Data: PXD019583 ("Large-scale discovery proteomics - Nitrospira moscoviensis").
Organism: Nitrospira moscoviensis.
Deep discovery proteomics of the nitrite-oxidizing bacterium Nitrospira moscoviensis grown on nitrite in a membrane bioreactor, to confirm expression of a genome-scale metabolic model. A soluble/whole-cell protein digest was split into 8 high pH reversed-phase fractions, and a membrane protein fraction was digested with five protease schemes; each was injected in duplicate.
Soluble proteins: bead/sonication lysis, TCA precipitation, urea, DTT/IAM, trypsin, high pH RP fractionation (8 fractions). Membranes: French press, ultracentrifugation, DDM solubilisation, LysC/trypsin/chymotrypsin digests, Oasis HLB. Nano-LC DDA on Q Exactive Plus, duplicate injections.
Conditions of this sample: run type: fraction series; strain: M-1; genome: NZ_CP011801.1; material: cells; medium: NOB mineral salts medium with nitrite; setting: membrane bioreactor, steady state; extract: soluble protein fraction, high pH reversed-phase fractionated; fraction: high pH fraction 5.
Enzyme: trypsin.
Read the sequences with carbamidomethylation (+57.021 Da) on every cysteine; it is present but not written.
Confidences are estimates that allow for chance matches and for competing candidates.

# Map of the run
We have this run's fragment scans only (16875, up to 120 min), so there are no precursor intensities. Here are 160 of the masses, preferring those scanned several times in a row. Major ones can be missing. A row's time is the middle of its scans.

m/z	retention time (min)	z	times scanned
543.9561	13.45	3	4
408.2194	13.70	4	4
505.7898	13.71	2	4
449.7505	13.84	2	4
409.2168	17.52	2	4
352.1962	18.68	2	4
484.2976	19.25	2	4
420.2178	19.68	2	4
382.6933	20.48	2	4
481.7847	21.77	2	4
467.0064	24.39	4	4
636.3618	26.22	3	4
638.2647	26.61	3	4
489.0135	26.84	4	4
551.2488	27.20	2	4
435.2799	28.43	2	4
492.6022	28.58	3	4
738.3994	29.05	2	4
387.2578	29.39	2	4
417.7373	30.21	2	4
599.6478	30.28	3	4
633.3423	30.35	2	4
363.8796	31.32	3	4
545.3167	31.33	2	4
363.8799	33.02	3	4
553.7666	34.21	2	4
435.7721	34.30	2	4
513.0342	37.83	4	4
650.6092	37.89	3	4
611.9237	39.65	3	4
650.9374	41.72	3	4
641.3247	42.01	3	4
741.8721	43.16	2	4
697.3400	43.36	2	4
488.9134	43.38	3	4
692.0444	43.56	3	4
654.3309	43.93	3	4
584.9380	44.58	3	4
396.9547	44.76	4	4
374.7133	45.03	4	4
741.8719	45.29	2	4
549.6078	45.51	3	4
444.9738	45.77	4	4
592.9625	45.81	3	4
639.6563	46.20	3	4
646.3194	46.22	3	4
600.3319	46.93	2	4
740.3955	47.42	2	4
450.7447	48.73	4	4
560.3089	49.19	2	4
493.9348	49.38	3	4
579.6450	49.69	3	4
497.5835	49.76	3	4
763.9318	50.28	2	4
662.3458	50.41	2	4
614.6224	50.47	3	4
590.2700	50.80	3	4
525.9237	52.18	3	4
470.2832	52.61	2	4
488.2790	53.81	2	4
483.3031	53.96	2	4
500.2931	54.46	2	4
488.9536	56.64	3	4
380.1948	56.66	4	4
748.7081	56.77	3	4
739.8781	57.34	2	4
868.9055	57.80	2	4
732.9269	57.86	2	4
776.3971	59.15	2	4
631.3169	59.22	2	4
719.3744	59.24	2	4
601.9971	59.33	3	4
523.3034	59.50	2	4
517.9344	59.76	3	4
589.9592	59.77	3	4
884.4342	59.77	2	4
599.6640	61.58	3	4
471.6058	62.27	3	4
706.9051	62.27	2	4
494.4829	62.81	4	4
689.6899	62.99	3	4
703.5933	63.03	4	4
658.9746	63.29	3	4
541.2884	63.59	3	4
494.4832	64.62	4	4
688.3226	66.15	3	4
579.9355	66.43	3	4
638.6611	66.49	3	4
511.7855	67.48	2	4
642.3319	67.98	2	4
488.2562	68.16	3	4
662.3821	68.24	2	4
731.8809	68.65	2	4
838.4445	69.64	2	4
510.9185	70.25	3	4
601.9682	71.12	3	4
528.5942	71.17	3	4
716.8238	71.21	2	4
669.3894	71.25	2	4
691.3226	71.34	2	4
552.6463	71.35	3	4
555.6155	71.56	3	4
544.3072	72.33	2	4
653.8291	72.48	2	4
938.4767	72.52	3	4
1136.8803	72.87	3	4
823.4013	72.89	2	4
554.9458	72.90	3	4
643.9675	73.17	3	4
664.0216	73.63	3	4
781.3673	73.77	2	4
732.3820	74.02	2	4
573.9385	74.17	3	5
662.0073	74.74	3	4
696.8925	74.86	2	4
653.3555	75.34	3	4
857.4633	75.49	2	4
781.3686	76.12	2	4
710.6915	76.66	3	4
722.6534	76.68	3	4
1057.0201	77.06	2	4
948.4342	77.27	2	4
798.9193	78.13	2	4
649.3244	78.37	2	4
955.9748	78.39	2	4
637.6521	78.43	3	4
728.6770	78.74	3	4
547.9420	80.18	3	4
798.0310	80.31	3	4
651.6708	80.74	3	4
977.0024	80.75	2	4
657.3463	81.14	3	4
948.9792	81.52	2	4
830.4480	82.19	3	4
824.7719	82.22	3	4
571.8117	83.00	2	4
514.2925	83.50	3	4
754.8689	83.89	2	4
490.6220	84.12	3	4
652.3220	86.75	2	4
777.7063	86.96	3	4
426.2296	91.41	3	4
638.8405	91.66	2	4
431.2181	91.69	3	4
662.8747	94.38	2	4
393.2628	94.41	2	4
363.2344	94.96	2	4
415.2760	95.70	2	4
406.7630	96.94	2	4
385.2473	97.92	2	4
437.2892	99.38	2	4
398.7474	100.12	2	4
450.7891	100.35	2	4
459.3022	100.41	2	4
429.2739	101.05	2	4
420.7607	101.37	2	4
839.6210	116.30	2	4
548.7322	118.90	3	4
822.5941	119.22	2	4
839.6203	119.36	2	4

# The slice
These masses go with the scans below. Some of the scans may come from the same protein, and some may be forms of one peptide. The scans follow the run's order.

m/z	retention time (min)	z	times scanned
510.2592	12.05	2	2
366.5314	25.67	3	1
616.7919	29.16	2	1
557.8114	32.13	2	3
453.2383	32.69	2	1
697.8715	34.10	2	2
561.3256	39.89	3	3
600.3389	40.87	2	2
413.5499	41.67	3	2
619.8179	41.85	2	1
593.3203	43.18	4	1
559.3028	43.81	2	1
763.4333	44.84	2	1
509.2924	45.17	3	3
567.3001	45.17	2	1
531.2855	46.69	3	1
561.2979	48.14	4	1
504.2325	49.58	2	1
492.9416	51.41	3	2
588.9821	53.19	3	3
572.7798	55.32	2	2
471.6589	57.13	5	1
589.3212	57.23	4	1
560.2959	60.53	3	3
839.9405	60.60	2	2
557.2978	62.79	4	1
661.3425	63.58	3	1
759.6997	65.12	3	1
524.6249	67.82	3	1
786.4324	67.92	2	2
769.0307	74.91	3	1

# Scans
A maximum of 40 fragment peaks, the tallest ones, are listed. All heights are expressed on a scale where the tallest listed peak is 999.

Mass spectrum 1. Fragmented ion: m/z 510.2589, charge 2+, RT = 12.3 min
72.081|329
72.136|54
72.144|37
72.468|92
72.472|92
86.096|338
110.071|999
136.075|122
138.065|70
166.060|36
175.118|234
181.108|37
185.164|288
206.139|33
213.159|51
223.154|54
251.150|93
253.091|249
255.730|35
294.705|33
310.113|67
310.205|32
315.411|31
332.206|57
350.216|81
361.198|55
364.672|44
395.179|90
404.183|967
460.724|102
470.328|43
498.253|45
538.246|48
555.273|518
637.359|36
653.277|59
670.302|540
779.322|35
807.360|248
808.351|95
Explained peaks: y1 +R at 175.12, y2 +W at 361.20, y3 +H at 498.25, y4 +G at 555.27, y5 +D at 670.30, y6 +H at 807.36, y6(2+) at 404.18, y7(2+) +L at 460.72, b2 +VL at 213.16, b3 +H at 350.22, y4-NH3 at 538.25, y5-NH3 at 653.28, y6-H2O(2+) at 395.18, b3-H2O at 332.21, a2 at 185.16, internal LH-CO at 223.15, internal LH at 251.15, internal HD at 253.09, internal HDG at 310.11, imm(V) at 72.08, imm(L/I) at 86.10, imm(H) at 110.07
Putative IDs:
  VLHDGHWR	high, 99%
Protein: Uncharacterized protein (NITMOv2_3628, A0A0K2GGD6)

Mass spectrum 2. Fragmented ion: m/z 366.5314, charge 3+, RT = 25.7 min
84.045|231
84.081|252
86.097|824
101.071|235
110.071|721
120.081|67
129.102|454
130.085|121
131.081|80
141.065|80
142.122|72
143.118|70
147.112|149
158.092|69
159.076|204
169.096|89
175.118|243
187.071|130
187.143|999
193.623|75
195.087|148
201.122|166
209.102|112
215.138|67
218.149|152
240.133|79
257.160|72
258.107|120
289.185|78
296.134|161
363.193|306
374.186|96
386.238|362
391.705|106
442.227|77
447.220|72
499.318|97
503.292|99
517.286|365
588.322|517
Explained peaks: y1 +R at 175.12, y4 +GWV at 517.29, y5 +A at 588.32, y6(2+) +H at 363.19, y7(2+) +G at 391.71, y8(2+) +T at 442.23, b2 +TL at 215.14, y1-NH3 at 158.09, y2-NH3 at 257.16, a2 at 187.14, internal TG-CO at 131.08, internal TG-H2O at 141.07, internal TG at 159.08, internal GH at 195.09, internal HA at 209.10, internal TGH at 296.13, imm(L/I) at 86.10, imm(H) at 110.07
Putative IDs:
  TLTGHAGWVR	high, 99%
Protein: Uncharacterized protein (NITMOv2_3628, A0A0K2GGD6)

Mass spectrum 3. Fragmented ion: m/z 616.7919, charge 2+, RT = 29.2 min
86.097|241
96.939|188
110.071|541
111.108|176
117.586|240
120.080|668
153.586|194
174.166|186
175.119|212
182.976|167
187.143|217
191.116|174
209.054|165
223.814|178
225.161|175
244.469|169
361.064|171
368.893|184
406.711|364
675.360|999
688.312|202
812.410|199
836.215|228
Explained peaks: y1 +R at 175.12, y7 at 675.36, y8 +H at 812.41, y8(2+) at 406.71, a2 at 191.12, imm(H) at 110.07, imm(F) at 120.08
Putative IDs:
  FADSHGMVGVGR	fairly high, 90%
Protein: YncE family protein (NITMOv2_4499, A0A0K2GIT7)

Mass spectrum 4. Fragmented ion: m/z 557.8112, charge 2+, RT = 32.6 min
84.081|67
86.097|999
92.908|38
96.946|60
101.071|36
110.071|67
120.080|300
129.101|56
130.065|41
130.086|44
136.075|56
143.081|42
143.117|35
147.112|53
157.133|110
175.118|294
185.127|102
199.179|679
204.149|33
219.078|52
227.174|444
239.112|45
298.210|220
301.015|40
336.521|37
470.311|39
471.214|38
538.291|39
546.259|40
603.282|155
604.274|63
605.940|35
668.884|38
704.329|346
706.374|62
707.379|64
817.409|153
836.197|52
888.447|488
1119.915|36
Explained peaks: y1 +R at 175.12, y5 at 546.26, y6 +G at 603.28, y7 +T at 704.33, y8 +I at 817.41, y9 +A at 888.45, b2 +II at 227.17, b3 +A at 298.21, a2 at 199.18, internal IA-CO at 157.13, internal IA at 185.13, imm(L/I) at 86.10, imm(Q) at 101.07
Putative IDs:
  IIAITGAQGDR	high, 99%
Protein: Response regulator, CheY like (NITMOv2_2436, A0A0K2GDA1)

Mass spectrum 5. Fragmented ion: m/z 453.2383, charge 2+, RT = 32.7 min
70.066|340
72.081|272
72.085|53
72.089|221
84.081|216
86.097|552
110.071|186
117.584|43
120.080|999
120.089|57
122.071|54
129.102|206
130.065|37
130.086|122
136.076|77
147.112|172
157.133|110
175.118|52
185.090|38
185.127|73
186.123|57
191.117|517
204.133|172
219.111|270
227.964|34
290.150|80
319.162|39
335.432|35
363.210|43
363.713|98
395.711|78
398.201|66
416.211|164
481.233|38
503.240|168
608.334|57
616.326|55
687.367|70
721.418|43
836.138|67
Explained peaks: y1 +K at 147.11, y2 +G at 204.13, y3 +D at 319.16, y4 +P at 416.21, y5 +S at 503.24, y6 +I at 616.33, y7 +A at 687.37, b2 +AF at 219.11, b3 +A at 290.15, y1-H2O at 129.10, y1-NH3 at 130.09, y2-H2O at 186.12, y4-H2O at 398.20, a2 at 191.12, internal AI-CO at 157.13, internal SP at 185.09, internal AI at 185.13, imm(P) at 70.07, imm(K-NH3) at 84.08, imm(L/I) at 86.10, imm(F) at 120.08
Putative IDs:
  AFAISPDGK	high, 99%
Protein: Uncharacterized protein (NITMOv2_3628, A0A0K2GGD6)

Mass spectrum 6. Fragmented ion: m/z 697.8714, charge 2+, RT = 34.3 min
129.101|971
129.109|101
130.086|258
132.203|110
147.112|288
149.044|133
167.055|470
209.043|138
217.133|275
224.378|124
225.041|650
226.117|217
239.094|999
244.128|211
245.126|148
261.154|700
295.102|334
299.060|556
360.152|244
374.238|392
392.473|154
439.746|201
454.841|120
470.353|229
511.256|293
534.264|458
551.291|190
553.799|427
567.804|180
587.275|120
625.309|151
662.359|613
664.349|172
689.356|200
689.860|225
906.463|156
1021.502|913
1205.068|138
Explained peaks: y1 +K at 147.11, y2 +N at 261.15, y3 +L at 374.24, b4 at 534.26, b5 +K at 662.36, b8 +PFD at 1021.50, b8(2+) at 511.26, b9(2+) +L at 567.80, y1-H2O at 129.10, y1-NH3 at 130.09, y2-NH3 at 244.13, precursor-NH3(2+) at 689.36, internal PFD at 360.15, internal PFDLN at 587.28, precursor-NH3(2+) isotope at 689.86
Putative IDs:
  RTFEKPFDLNK	high, 99%
Protein: Response regulator, CheY like (NITMOv2_2436, A0A0K2GDA1)

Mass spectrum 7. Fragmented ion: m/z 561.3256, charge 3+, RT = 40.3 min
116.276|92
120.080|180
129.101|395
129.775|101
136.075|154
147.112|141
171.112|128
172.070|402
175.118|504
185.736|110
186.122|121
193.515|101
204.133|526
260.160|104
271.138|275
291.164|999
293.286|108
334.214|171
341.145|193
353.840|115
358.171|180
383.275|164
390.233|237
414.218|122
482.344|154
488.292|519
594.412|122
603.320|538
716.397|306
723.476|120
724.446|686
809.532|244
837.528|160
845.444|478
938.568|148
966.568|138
Explained peaks: y1 +R at 175.12, y4 +GQK at 488.29, y5 +D at 603.32, y6 +L at 716.40, y7 +E at 845.44, b3 +RLI at 383.28, b4 +V at 482.34, b6(2+) +QG at 334.21, b7 +G at 724.45, b8 +I at 837.53, b9 +E at 966.57, y7-H2O(2+) at 414.22, a8 at 809.53, internal GI at 171.11
Putative IDs:
  RLIVQGGIELDGQKR	high, 99%
Protein: Tyrosine--tRNA ligase (tyrS, A0A0K2GCB0)

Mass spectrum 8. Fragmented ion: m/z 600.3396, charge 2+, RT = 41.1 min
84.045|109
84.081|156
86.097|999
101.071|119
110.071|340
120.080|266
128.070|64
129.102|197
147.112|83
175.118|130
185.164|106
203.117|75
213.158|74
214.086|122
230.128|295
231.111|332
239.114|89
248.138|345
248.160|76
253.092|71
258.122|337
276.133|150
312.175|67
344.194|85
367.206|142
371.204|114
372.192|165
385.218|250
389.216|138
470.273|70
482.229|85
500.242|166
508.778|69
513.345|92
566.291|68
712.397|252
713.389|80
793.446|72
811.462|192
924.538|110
Explained peaks: y1 +K at 147.11, y2 +T at 248.16, y3 +H at 385.22, y4 +D at 500.24, y6 +LV at 712.40, y7 +V at 811.46, y8 +I at 924.54, b2 +QF at 276.13, b3 +I at 389.22, y1-H2O at 129.10, y3-H2O at 367.21, y4-H2O at 482.23, y7-H2O at 793.45, b2-H2O at 258.12, b3-H2O at 371.20, b3-NH3 at 372.19, b4-H2O at 470.27, a1 at 101.07, a2 at 248.14, internal IV-CO at 185.16, internal IV at 213.16, internal HT at 239.11, internal DH at 253.09, imm(Q-NH3) at 84.05, imm(K-NH3) at 84.08, imm(L/I) at 86.10, imm(H) at 110.07, imm(F) at 120.08
Putative IDs:
  QFIVLVDHTK	high, 99%
Protein: Ribose-5-phosphate isomerase A (rpiA, A0A0K2G6W0)

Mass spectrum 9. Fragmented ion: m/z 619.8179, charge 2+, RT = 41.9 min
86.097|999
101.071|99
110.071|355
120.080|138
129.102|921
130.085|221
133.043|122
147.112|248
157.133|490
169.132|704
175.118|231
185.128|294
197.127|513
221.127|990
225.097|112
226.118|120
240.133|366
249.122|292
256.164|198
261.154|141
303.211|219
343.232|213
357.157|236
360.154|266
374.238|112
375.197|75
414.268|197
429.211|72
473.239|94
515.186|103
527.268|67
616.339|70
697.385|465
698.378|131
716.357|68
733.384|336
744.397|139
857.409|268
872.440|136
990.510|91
Against scan 6, this peptide measures about 156.11 Da lighter. Shared peaks include scan 6's y1, y2 and y3.
Explained peaks: y1 +K at 147.11, y2 +N at 261.15, y3 +L at 374.24, y6 +PFD at 733.38, b2 +TF at 249.12, y1-H2O at 129.10, y1-NH3 at 130.09, y6-NH3 at 716.36, b3-H2O at 360.15, a2 at 221.13, internal PFDL at 473.24, imm(L/I) at 86.10, imm(F) at 120.08
Putative IDs:
  TFEKPFDLNK	fairly high, 90%
Protein: Response regulator, CheY like (NITMOv2_2436, A0A0K2GDA1)
Probable co-eluting peptide: ALPVCPADAPVK (2+), giving b2 at 185.13, y3 at 343.23, y4 at 414.27, y7 at 697.39, y8 at 857.41

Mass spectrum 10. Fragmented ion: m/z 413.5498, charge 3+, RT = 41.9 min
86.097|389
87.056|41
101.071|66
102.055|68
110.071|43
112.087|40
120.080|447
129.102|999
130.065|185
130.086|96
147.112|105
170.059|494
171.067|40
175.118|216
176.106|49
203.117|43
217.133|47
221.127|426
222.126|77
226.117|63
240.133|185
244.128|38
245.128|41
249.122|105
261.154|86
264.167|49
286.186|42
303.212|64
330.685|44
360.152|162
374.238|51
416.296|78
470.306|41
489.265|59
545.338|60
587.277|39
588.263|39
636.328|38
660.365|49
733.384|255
The same neutral mass as scan 9, at another charge and at about the same time. Recurring here: that scan's b2, y1, y2, y3 and y6.
Explained peaks: y1 +K at 147.11, y2 +N at 261.15, y3 +L at 374.24, y4 +D at 489.27, y5 +F at 636.33, y6 +P at 733.38, b2 +TF at 249.12, y1-H2O at 129.10, y1-NH3 at 130.09, y2-NH3 at 244.13, b3-H2O at 360.15, a2 at 221.13, internal PF-CO at 217.13, internal PF at 245.13, internal PFDLN at 587.28, imm(L/I) at 86.10, imm(N) at 87.06, imm(E) at 102.06, imm(F) at 120.08
Putative IDs:
  TFEKPFDLNK	high, 99%
Protein: Response regulator, CheY like (NITMOv2_2436, A0A0K2GDA1)

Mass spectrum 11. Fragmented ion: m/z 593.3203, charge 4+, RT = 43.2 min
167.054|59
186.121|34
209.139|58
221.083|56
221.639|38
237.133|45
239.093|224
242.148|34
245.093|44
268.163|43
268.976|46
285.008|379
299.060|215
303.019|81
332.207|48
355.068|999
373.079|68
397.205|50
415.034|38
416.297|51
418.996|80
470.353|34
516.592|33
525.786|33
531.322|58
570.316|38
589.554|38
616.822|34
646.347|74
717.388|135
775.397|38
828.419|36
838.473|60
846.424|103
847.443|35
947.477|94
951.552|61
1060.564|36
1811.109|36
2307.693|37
Explained peaks: y3 +RLK at 416.30, y4 +D at 531.32, y5 +D at 646.35, y6 +A at 717.39, y7 +E at 846.42, y8 +T at 947.48, y9 +L at 1060.56, y11(2+) +TA at 616.82, y14(3+) +PM(ox)A at 516.59, y7-H2O at 828.42, b10-NH3(2+) at 525.79
Putative IDs:
  KIGKPAVEPM(ox)ATALTEADDRLK	fairly high, 90%
Protein: HEAT repeat domain-containing protein (NITMOv2_4495, A0A0K2GJ17)

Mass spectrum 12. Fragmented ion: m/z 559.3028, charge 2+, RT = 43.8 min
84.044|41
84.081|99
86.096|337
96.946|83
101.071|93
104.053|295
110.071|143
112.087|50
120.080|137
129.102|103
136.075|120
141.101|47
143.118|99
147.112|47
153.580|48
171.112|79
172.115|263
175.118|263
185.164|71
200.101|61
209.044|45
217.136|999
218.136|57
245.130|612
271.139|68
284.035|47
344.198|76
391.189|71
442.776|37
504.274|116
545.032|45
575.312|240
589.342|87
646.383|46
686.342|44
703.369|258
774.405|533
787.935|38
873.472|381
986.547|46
Explained peaks: y1 +R at 175.12, y3 +SE at 391.19, y4 +I at 504.27, y5 +A at 575.31, y6 +Q at 703.37, y7 +A at 774.41, y8 +V at 873.47, b2 +ML at 245.13, b3 +V at 344.20, y6-NH3 at 686.34, a2 at 217.14, internal VA-CO at 143.12, internal VA at 171.11, internal AQ at 200.10, internal AQA at 271.14, imm(E-H2O) at 84.04, imm(L/I) at 86.10, imm(Q) at 101.07, imm(M) at 104.05, imm(R-NH3) at 112.09, a2 isotope at 218.14
Putative IDs:
  MLVAQAISER	high, 99%
Protein: PIN domain-containing protein (NITMOv2_2772, A0A0K2GE00)

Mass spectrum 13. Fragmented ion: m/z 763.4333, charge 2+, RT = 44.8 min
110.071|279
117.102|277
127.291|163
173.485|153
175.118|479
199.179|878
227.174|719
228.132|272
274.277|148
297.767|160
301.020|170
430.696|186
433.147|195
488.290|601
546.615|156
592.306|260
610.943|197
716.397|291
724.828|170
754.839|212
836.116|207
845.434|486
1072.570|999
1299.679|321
Relative to scan 7, the neutral mass is about 156.10 Da lighter. The peaks in common include scan 7's y1, y4, y6 and y7. Shifted by that mass: that scan's b3 to 227.17 (b2 here).
Explained peaks: y1 +R at 175.12, y4 +GQK at 488.29, y6 +LD at 716.40, y7 +E at 845.43, y10 +GGI at 1072.57, y12 +VQ at 1299.68, b2 +LI at 227.17, y11-NH3(2+) at 592.31, a2 at 199.18, internal VQ at 228.13
Putative IDs:
  LIVQGGIELDGQKR	fairly high, 90%
Protein: Tyrosine--tRNA ligase (tyrS, A0A0K2GCB0)

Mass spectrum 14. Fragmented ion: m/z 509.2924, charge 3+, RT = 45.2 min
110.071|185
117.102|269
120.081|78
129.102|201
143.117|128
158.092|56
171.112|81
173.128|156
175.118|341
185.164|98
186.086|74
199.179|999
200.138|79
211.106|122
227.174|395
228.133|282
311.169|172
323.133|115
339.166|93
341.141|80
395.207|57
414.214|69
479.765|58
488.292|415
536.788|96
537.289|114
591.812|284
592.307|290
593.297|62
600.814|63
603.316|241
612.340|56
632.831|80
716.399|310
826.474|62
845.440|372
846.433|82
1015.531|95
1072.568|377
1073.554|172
The same neutral mass as scan 13, at another charge and at about the same time. The peaks in common include scan 13's b2, y1, y4, y6, y7 and y10.
Explained peaks: y1 +R at 175.12, y4 +GQK at 488.29, y5 +D at 603.32, y6 +L at 716.40, y7 +E at 845.44, y8(2+) +I at 479.77, y10 +GG at 1072.57, y10(2+) at 536.79, y11(2+) +Q at 600.81, b2 +LI at 227.17, y1-NH3 at 158.09, y11-H2O(2+) at 591.81, y11-NH3(2+) at 592.31, a2 at 199.18, internal GI-CO at 143.12, internal GI at 171.11, internal QG at 186.09, internal VQ-CO at 200.14, internal VQ at 228.13, y10(2+) isotope at 537.29
Putative IDs:
  LIVQGGIELDGQKR	high, 99%
Protein: Tyrosine--tRNA ligase (tyrS, A0A0K2GCB0)

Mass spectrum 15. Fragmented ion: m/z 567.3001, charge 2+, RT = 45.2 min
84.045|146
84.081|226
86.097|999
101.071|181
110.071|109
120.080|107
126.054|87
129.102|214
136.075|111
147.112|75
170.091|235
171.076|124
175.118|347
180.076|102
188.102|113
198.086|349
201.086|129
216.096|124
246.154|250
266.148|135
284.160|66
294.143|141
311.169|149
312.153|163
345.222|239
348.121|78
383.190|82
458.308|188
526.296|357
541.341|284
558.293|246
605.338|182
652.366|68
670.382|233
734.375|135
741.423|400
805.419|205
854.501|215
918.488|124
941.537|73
Explained peaks: y1 +R at 175.12, y2 +A at 246.15, y3 +V at 345.22, y4 +I at 458.31, y5 +M(ox) at 605.34, y6 +E at 734.38, y7 +A at 805.42, b2 +QS at 216.10, y5-CH4SO at 541.34, y6-CH4SO at 670.38, y7-CH4SO at 741.42, y8-CH4SO at 854.50, y9-CH4SO at 941.54, b2-H2O at 198.09, b3-H2O at 311.17, b3-NH3 at 312.15, b4-NH3 at 383.19, a1 at 101.07, a2 at 188.10, precursor-H2O(2+) at 558.29, internal AE at 201.09, internal AEM(ox) at 348.12, imm(E-H2O) at 84.05, imm(L/I) at 86.10
Putative IDs:
  QSLAEM(ox)IVAR	high, 99%
Protein: Tyrosine--tRNA ligase (tyrS, A0A0K2GCB0)

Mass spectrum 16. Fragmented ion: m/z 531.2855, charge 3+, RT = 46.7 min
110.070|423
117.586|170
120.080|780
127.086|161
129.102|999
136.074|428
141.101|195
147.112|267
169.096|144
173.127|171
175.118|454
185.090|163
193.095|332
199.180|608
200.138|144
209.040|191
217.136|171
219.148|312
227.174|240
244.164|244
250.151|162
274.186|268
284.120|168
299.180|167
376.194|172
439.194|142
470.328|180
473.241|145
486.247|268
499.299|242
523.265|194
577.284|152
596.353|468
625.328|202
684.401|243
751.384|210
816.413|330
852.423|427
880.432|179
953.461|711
Explained peaks: y1 +R at 175.12, y3 +NS at 376.19, y4 +F at 523.27, y6 +VE at 751.38, y7 +T at 852.42, y8 +T at 953.46, y11(2+) +PAK at 625.33, b2 +IL at 227.17, a2 at 199.18, imm(F) at 120.08
Putative IDs:
  ILDPAKTTVEFNSR via the M+1 peak	high, 99%
Protein: Tyrosine--tRNA ligase (tyrS, A0A0K2GCB0)

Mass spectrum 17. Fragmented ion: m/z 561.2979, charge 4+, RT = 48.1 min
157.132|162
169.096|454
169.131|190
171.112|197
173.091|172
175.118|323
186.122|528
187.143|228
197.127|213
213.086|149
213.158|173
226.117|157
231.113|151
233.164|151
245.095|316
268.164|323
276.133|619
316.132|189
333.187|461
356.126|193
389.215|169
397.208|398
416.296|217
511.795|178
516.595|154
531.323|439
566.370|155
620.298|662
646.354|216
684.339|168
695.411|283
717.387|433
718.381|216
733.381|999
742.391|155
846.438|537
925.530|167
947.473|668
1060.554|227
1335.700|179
Compared with scan 11, the neutral mass is about 128.09 Da lighter. The peaks in common include scan 11's y3, y4, y5, y6, y7, y8, y9 and y14(3+).
Explained peaks: y3 +RLK at 416.30, y4 +D at 531.32, y5 +D at 646.35, y6 +A at 717.39, y7 +E at 846.44, y8 +T at 947.47, y9 +L at 1060.55, y14(3+) at 516.60, b2 +IG at 171.11, b6 at 566.37, b7 +E at 695.41, internal PAV at 268.16, internal PM(ox)A at 316.13, internal PAVE at 397.21
Putative IDs:
  IGKPAVEPM(ox)ATALTEADDRLK	high, 99%
Protein: HEAT repeat domain-containing protein (NITMOv2_4495, A0A0K2GJ17)
Probable co-eluting peptide: GAFILTADGTR (2+), giving y1 at 175.12, b3 at 276.13, y3 at 333.19, b4 at 389.22, y6 at 620.30, y7 at 733.38

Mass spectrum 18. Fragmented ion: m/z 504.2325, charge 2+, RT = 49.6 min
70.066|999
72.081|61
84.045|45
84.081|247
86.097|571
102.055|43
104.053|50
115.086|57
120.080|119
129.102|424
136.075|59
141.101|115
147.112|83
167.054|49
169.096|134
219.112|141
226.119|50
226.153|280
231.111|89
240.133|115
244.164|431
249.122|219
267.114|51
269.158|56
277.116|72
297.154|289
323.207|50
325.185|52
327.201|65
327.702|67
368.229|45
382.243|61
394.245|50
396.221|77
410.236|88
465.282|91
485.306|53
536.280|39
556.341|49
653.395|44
Explained peaks: imm(E-H2O) at 84.05, imm(L/I) at 86.10, imm(E) at 102.06, imm(M) at 104.05
Putative IDs:
  MWDIETGR	low, 60%
  other	low, 40%
Protein: Uncharacterized protein (NITMOv2_3628, A0A0K2GGD6), if the peptide is right

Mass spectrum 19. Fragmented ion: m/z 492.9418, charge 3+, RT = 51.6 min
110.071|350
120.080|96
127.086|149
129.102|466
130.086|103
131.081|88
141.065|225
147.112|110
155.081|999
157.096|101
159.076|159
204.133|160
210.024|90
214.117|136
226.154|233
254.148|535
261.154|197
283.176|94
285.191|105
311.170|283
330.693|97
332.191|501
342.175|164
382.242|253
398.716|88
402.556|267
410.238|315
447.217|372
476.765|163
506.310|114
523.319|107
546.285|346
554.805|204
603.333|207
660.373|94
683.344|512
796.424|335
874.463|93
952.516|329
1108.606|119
Explained peaks: y1 +K at 147.11, y2 +G at 204.13, y3 +G at 261.15, y3(2+) at 131.08, y4 +A at 332.19, y5 +D at 447.22, y6 +V at 546.29, y7 +H at 683.34, y7(2+) at 342.18, y8 +I at 796.42, y8(2+) at 398.72, y10 +GV at 952.52, y10(2+) at 476.77, y12 +GV at 1108.61, y12(2+) at 554.81, y13(2+) +P at 603.33, y13(3+) at 402.56, b2 +GT at 159.08, y1-H2O at 129.10, y1-NH3 at 130.09, b2-H2O at 141.07, b3-H2O at 254.15, internal PG-CO at 127.09, internal PG at 155.08, internal GV at 157.10, internal GVG at 214.12, internal PGVG at 311.17, internal PGVGV at 410.24, internal PGVGVI at 523.32, imm(H) at 110.07
Putative IDs:
  GTIPGVGVIHVDAGGK	high, 99%
Protein: YncE family protein (NITMOv2_4499, A0A0K2GIT7)

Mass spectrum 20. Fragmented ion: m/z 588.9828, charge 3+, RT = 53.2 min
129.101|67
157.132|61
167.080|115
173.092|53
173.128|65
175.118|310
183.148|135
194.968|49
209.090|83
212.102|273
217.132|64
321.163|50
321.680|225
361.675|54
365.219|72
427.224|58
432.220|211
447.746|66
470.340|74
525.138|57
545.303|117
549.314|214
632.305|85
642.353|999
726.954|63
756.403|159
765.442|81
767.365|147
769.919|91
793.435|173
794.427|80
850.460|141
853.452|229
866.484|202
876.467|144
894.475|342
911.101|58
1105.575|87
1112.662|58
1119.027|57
Explained peaks: y1 +R at 175.12, y3 +QE at 432.22, y4 +I at 545.30, y5 +P at 642.35, y5(2+) at 321.68, y6 +N at 756.40, y7 +P at 853.45, y7(2+) at 427.22, y13(2+) at 769.92, b2-H2O at 209.09, b5-H2O at 549.31, b7-H2O at 793.44, b7-NH3 at 794.43, b8-H2O at 894.48, b8-H2O(2+) at 447.75, b10-H2O at 1105.58, internal PN at 212.10
Putative IDs:
  EPALRPFTPNPIQER	high, 99%
Protein: Uncharacterized protein (NITMOv2_1173, A0A0K2G9R6)

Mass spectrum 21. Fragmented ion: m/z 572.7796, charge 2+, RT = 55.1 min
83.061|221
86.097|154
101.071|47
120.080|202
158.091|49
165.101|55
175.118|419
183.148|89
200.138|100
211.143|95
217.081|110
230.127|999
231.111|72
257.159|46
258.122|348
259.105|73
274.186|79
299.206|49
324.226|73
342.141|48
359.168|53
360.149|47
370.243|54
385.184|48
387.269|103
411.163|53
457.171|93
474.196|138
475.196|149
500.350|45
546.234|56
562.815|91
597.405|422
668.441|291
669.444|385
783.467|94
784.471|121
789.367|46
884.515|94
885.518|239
Explained peaks: y1 +R at 175.12, y6 at 789.37, y1-NH3 at 158.09, a2 at 200.14, imm(L/I) at 86.10, imm(Q) at 101.07
Putative IDs:
  NLQAEWMPR	low, 60%
  other	low, 40%
Protein: Cytochrome c-552/4 domain-containing protein (NITMOv2_3615, A0A0K2GHB7), if the peptide is right

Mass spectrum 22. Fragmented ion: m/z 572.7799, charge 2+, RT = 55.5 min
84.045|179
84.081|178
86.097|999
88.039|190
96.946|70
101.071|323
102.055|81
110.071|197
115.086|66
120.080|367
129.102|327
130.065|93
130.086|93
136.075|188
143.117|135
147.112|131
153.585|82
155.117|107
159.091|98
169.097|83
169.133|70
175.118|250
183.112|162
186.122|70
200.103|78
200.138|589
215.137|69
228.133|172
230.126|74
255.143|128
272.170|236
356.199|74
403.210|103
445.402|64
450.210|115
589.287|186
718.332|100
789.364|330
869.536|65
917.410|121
Explained peaks: y1 +R at 175.12, y2 +P at 272.17, y3 +M at 403.21, y4 +W at 589.29, y5 +E at 718.33, y6 +A at 789.36, b2 +NL at 228.13, y2-NH3 at 255.14, y7-H2O(2+) at 450.21, a2 at 200.14, internal QA at 200.10, imm(E-H2O) at 84.05, imm(L/I) at 86.10, imm(Q) at 101.07, imm(E) at 102.06, imm(W) at 159.09
Putative IDs:
  NLQAEWMPR	high, 99%
Protein: Cytochrome c-552/4 domain-containing protein (NITMOv2_3615, A0A0K2GHB7)

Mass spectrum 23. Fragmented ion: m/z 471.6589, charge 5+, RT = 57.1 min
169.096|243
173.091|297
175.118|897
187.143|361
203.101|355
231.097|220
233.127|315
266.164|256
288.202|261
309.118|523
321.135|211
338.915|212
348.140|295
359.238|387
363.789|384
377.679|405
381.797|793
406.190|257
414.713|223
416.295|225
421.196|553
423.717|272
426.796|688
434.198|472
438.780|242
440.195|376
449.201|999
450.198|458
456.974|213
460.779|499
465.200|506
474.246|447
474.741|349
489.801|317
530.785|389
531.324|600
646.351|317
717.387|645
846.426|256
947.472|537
Compared with scan 11, this peptide measures about 15.99 Da lighter. The peaks in common include that scan's y3, y4, y5, y6, y7 and y8.
Explained peaks: y3 +RLK at 416.30, y4 +D at 531.32, y4(2+) at 266.16, y5 +D at 646.35, y6 +A at 717.39, y7 +E at 846.43, y7(2+) at 423.72, y8 +T at 947.47, y8(2+) at 474.25, y9(2+) +L at 530.79, b9(2+) at 460.78, y7-H2O(2+) at 414.71
Putative IDs:
  KIGKPAVEPMATALTEADDRLK	fairly high, 90%
Protein: HEAT repeat domain-containing protein (NITMOv2_4495, A0A0K2GJ17)

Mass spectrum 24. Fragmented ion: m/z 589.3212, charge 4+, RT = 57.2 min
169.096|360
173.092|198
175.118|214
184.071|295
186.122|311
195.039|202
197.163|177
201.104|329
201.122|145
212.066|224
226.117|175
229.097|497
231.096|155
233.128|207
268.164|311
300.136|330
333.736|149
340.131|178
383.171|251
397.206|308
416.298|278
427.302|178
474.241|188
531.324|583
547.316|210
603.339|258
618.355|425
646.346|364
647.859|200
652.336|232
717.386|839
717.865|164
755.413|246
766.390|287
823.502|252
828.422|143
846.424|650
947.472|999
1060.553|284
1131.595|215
The same neutral mass as scan 23, in a different charge state and at about the same time. The peaks in common include scan 23's y3, y4, y5, y6, y7, y8 and y8(2+).
Explained peaks: y3 +RLK at 416.30, y4 +D at 531.32, y5 +D at 646.35, y6 +A at 717.39, y7 +E at 846.42, y8 +T at 947.47, y8(2+) at 474.24, y9 +L at 1060.55, y10 +A at 1131.60, y12(2+) +AT at 652.34, y13(2+) +M at 717.87, y14(2+) +P at 766.39, b4 at 427.30, b8 at 823.50, b13(2+) at 647.86, y7-H2O at 828.42, b12-H2O(2+) at 603.34, internal PA at 169.10, internal AT at 173.09, internal GK at 186.12, internal PM-CO at 201.10, internal PM at 229.10, internal TE at 231.10, internal PAV at 268.16, internal PMA at 300.14, internal PAVE at 397.21
Putative IDs:
  KIGKPAVEPMATALTEADDRLK	high, 99%
Protein: HEAT repeat domain-containing protein (NITMOv2_4495, A0A0K2GJ17)

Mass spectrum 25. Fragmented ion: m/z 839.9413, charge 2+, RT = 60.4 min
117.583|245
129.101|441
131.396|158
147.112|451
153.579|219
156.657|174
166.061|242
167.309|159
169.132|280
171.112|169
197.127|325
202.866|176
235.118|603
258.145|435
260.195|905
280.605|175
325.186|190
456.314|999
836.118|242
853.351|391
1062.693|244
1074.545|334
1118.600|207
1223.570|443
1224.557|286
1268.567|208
Explained peaks: y1 +K at 147.11, y2 +L at 260.20, y4 +PV at 456.31, y10 at 1074.55, b2 +IG at 171.11, b3 +S at 258.15, b12 at 1223.57, y1-H2O at 129.10, internal PV-CO at 169.13, internal PV at 197.13, internal PH at 235.12
Putative IDs:
  IGSLPHSFPDGDPVLK	fairly high, 90%
Protein: Cytochrome c-552/4 domain-containing protein (NITMOv2_3615, A0A0K2GHB7)

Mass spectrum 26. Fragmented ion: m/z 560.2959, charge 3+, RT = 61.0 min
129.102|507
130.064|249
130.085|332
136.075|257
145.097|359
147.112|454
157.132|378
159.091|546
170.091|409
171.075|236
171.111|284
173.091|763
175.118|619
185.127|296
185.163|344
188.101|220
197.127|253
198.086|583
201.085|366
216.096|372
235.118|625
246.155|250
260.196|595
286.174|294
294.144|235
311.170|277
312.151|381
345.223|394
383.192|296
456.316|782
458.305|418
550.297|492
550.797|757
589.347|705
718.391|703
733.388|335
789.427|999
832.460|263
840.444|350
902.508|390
Same neutral mass as scan 25, at another charge. Shared peaks include scan 25's b2, y1, y2 and y4.
Explained peaks: y1 +K at 147.11, y2 +L at 260.20, y4 +PV at 456.32, y5(2+) +D at 286.17, y8 +PDG at 840.44, b2 +IG at 171.11, y1-H2O at 129.10, y1-NH3 at 130.09
Putative IDs:
  IGSLPHSFPDGDPVLK	fairly high, 90%
Protein: Cytochrome c-552/4 domain-containing protein (NITMOv2_3615, A0A0K2GHB7)
Probable co-eluting peptide: QSLAEMIVAR (2+), giving y1 at 175.12, b2 at 216.10, y2 at 246.16, y3 at 345.22, y4 at 458.31, y5 at 589.35, y6 at 718.39, y7 at 789.43, y8 at 902.51

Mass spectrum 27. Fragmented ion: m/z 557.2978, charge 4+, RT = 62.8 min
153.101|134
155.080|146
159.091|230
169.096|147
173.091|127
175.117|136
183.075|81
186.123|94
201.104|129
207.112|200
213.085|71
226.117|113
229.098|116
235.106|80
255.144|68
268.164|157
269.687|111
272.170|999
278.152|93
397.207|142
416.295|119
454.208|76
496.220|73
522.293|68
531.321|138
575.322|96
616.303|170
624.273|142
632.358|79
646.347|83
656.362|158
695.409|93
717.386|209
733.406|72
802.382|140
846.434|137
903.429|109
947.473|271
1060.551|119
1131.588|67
Relative to scan 17, the neutral mass is about 16.00 Da lighter. Shared peaks include that scan's b7, y3, y4, y5, y6, y7, y8 and y9.
Explained peaks: y3 +RLK at 416.30, y4 +D at 531.32, y5 +D at 646.35, y6 +A at 717.39, y7 +E at 846.43, y8 +T at 947.47, y9 +L at 1060.55, y10 +A at 1131.59, b7 at 695.41, b2-H2O at 153.10, internal PAV at 268.16, internal PAVE at 397.21
Putative IDs:
  IGKPAVEPMATALTEADDRLK	fairly high, 90%
Protein: HEAT repeat domain-containing protein (NITMOv2_4495, A0A0K2GJ17)

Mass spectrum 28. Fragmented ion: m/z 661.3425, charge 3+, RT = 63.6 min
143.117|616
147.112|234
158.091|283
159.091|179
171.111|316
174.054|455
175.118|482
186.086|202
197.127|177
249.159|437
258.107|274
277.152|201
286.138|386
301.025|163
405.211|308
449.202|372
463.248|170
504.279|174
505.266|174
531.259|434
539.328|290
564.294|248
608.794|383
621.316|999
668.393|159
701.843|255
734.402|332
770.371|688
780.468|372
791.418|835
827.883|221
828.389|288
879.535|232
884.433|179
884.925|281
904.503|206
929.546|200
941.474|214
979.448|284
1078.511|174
Explained peaks: y1 +K at 147.11, y5 at 463.25, y6 +T at 564.29, y7 +G at 621.32, y8 +L at 734.40, y9 +G at 791.42, y10 +I at 904.50, b2 +AV at 171.11, b3 +D at 286.14, b4 +Y at 449.20, b9 at 979.45, b10 +V at 1078.51, a2 at 143.12
Putative IDs:
  AVDYVKDGMVIGLGTGSTAK	high, 99%
Protein: Ribose-5-phosphate isomerase A (rpiA, A0A0K2G6W0)

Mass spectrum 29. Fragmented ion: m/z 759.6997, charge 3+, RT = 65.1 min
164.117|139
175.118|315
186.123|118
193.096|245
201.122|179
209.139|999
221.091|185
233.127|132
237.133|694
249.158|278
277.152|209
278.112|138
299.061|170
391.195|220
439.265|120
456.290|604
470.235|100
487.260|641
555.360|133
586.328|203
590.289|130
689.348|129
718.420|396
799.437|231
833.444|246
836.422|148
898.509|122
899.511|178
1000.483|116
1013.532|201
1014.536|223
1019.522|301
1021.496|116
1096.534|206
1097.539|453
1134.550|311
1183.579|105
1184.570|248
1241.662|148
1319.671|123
Explained peaks: y1 +R at 175.12, y4 +PLA at 456.29, y5 +V at 555.36, y6 +Y at 718.42, y7 +D at 833.44, y8 +W at 1019.52, y9 +D at 1134.55, y11 +GK at 1319.67, b2 +HV at 237.13, y4-NH3 at 439.27, a2 at 209.14, internal GK at 186.12, internal VT at 201.12
Putative IDs:
  HVTFDEQTGKDWDYVPLAR	high, 99%
Protein: Uncharacterized protein (NITMOv2_1173, A0A0K2G9R6)

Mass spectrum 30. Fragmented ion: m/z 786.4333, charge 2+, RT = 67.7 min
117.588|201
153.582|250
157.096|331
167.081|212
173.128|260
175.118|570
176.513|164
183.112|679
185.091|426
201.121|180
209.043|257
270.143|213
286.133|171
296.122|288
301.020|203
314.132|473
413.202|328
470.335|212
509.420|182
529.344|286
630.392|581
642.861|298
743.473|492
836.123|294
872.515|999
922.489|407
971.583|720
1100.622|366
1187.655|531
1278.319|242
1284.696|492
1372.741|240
Explained peaks: y1 +R at 175.12, y5 at 529.34, y6 +T at 630.39, y7 +L at 743.47, y8 +E at 872.52, y9 +V at 971.58, y10 +E at 1100.62, y11 +S at 1187.66, y12 +P at 1284.70, y12(2+) at 642.86, b2 +VT at 201.12, b2-H2O at 183.11, b3-H2O at 270.14, a2 at 173.13, internal SP-CO at 157.10, internal SP-H2O at 167.08, internal SP at 185.09, internal PSE-H2O at 296.12, internal PSE at 314.13, internal PSEV at 413.20
Putative IDs:
  VTSPSEVELTGALIR	high, 99%
Protein: Uncharacterized protein (NITMOv2_1173, A0A0K2G9R6)

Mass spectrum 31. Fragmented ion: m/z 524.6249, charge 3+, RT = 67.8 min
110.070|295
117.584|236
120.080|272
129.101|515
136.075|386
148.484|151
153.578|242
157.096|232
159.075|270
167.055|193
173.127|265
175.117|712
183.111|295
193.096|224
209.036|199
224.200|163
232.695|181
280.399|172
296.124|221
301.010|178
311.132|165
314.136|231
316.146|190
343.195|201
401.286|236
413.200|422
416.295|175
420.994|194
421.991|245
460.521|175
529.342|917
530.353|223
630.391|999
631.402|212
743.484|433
Same neutral mass as scan 30, at another charge and at about the same time. Recurring here: scan 30's y1, y5, y6 and y7.
Explained peaks: y1 +R at 175.12, y3 +LI at 401.29, y5 +GA at 529.34, y6 +T at 630.39, y7 +L at 743.48, b2-H2O at 183.11, a2 at 173.13, internal PSE-H2O at 296.12, internal PSE at 314.14, internal LTGA at 343.20, internal PSEV at 413.20
Putative IDs:
  VTSPSEVELTGALIR	fairly high, 90%
Protein: Uncharacterized protein (NITMOv2_1173, A0A0K2G9R6)

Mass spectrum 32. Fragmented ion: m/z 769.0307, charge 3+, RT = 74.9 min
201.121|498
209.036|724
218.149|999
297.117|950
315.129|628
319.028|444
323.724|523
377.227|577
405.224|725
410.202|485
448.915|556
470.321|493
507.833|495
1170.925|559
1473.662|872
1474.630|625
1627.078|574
Explained peaks: y2 +AK at 218.15, y13 at 1473.66, b3 +QAD at 315.13, y2-NH3 at 201.12, b3-H2O at 297.12, b4-H2O at 410.20, internal PLGH at 405.22
Putative IDs:
  QADIPLGHPGNPMSDWELEAK	low, 60%
  other	low, 40%
Protein: 2-methylcitrate dehydratase (prpD, A0A0K2G6A2), if the peptide is right

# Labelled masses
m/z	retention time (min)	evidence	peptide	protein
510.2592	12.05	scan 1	VLHDGHWR	Uncharacterized protein (A0A0K2GGD6)
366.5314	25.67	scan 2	TLTGHAGWVR	Uncharacterized protein (A0A0K2GGD6)
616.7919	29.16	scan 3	FADSHGMVGVGR	YncE family protein (A0A0K2GIT7)
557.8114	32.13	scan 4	IIAITGAQGDR	Response regulator, CheY like (A0A0K2GDA1)
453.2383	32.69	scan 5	AFAISPDGK	Uncharacterized protein (A0A0K2GGD6)
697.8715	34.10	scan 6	RTFEKPFDLNK	Response regulator, CheY like (A0A0K2GDA1)
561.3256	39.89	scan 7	RLIVQGGIELDGQKR	tyrS
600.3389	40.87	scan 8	QFIVLVDHTK	rpiA
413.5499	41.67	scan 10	TFEKPFDLNK	Response regulator, CheY like (A0A0K2GDA1)
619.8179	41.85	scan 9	TFEKPFDLNK	Response regulator, CheY like (A0A0K2GDA1)
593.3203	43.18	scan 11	KIGKPAVEPM(ox)ATALTEADDRLK	HEAT repeat domain-containing protein (A0A0K2GJ17)
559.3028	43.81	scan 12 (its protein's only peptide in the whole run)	MLVAQAISER	PIN domain-containing protein (A0A0K2GE00) (rests on one peptide)
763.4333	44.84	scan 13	LIVQGGIELDGQKR	tyrS
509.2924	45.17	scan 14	LIVQGGIELDGQKR	tyrS
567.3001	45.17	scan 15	QSLAEM(ox)IVAR	tyrS
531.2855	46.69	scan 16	ILDPAKTTVEFNSR via the M+1 peak	tyrS
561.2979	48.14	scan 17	IGKPAVEPM(ox)ATALTEADDRLK	HEAT repeat domain-containing protein (A0A0K2GJ17)
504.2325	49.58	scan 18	MWDIETGR (uncertain)	Uncharacterized protein (A0A0K2GGD6), if the peptide is right
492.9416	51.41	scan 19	GTIPGVGVIHVDAGGK	YncE family protein (A0A0K2GIT7)
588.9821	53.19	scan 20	EPALRPFTPNPIQER	Uncharacterized protein (A0A0K2G9R6)
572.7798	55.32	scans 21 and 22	NLQAEWMPR	Cytochrome c-552/4 domain-containing protein (A0A0K2GHB7)
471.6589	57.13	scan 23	KIGKPAVEPMATALTEADDRLK	HEAT repeat domain-containing protein (A0A0K2GJ17)
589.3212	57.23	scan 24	KIGKPAVEPMATALTEADDRLK	HEAT repeat domain-containing protein (A0A0K2GJ17)
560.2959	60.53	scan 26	IGSLPHSFPDGDPVLK	Cytochrome c-552/4 domain-containing protein (A0A0K2GHB7)
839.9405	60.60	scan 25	IGSLPHSFPDGDPVLK	Cytochrome c-552/4 domain-containing protein (A0A0K2GHB7)
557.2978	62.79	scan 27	IGKPAVEPMATALTEADDRLK	HEAT repeat domain-containing protein (A0A0K2GJ17)
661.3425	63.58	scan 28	AVDYVKDGMVIGLGTGSTAK	rpiA
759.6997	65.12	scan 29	HVTFDEQTGKDWDYVPLAR	Uncharacterized protein (A0A0K2G9R6)
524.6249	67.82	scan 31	VTSPSEVELTGALIR	Uncharacterized protein (A0A0K2G9R6)
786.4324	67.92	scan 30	VTSPSEVELTGALIR	Uncharacterized protein (A0A0K2G9R6)
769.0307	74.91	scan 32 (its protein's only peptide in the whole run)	QADIPLGHPGNPMSDWELEAK (uncertain)	prpD, if the peptide is right (rests on one peptide)

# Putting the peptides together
- Scans 1, 2 and 5: 3 peptides of Uncharacterized protein (NITMOv2_3628, A0A0K2GGD6). These scans cover residues 215-222 and 284-302 of its 366 residues. Scan 18 may belong here too.
- Scans 3 and 19: 2 peptides of YncE family protein (NITMOv2_4499, A0A0K2GIT7). These scans cover residues 285-296 and 368-383 of its 412 residues.
- Scans 4, 6, 9 and 10: 3 peptides of Response regulator, CheY like (NITMOv2_2436, A0A0K2GDA1). These scans cover residues 76-86 and 99-109 of its 120 residues.
- Scans 7, 13, 14, 15 and 16: 4 peptides of Tyrosine--tRNA ligase (tyrS, A0A0K2GCB0). These scans cover residues 115-128, 285-294 and 358-372 of its 403 residues.
- Scans 8 and 28: 2 peptides of Ribose-5-phosphate isomerase A (rpiA, A0A0K2G6W0). These scans cover residues 18-37 and 118-127 of its 233 residues.
- Scans 11, 17, 23, 24 and 27: 2 peptides of HEAT repeat domain-containing protein (NITMOv2_4495, A0A0K2GJ17). These scans cover residues 186-207 of its 235 residues.
- Scans 20, 29, 30 and 31: 3 peptides of Uncharacterized protein (NITMOv2_1173, A0A0K2G9R6). These scans cover residues 186-200, 355-373 and 465-479 of its 507 residues.
- Scans 22, 25 and 26: 2 peptides of Cytochrome c-552/4 domain-containing protein (NITMOv2_3615, A0A0K2GHB7). These scans cover residues 282-290 and 310-325 of its 441 residues. Scan 21 may belong here too.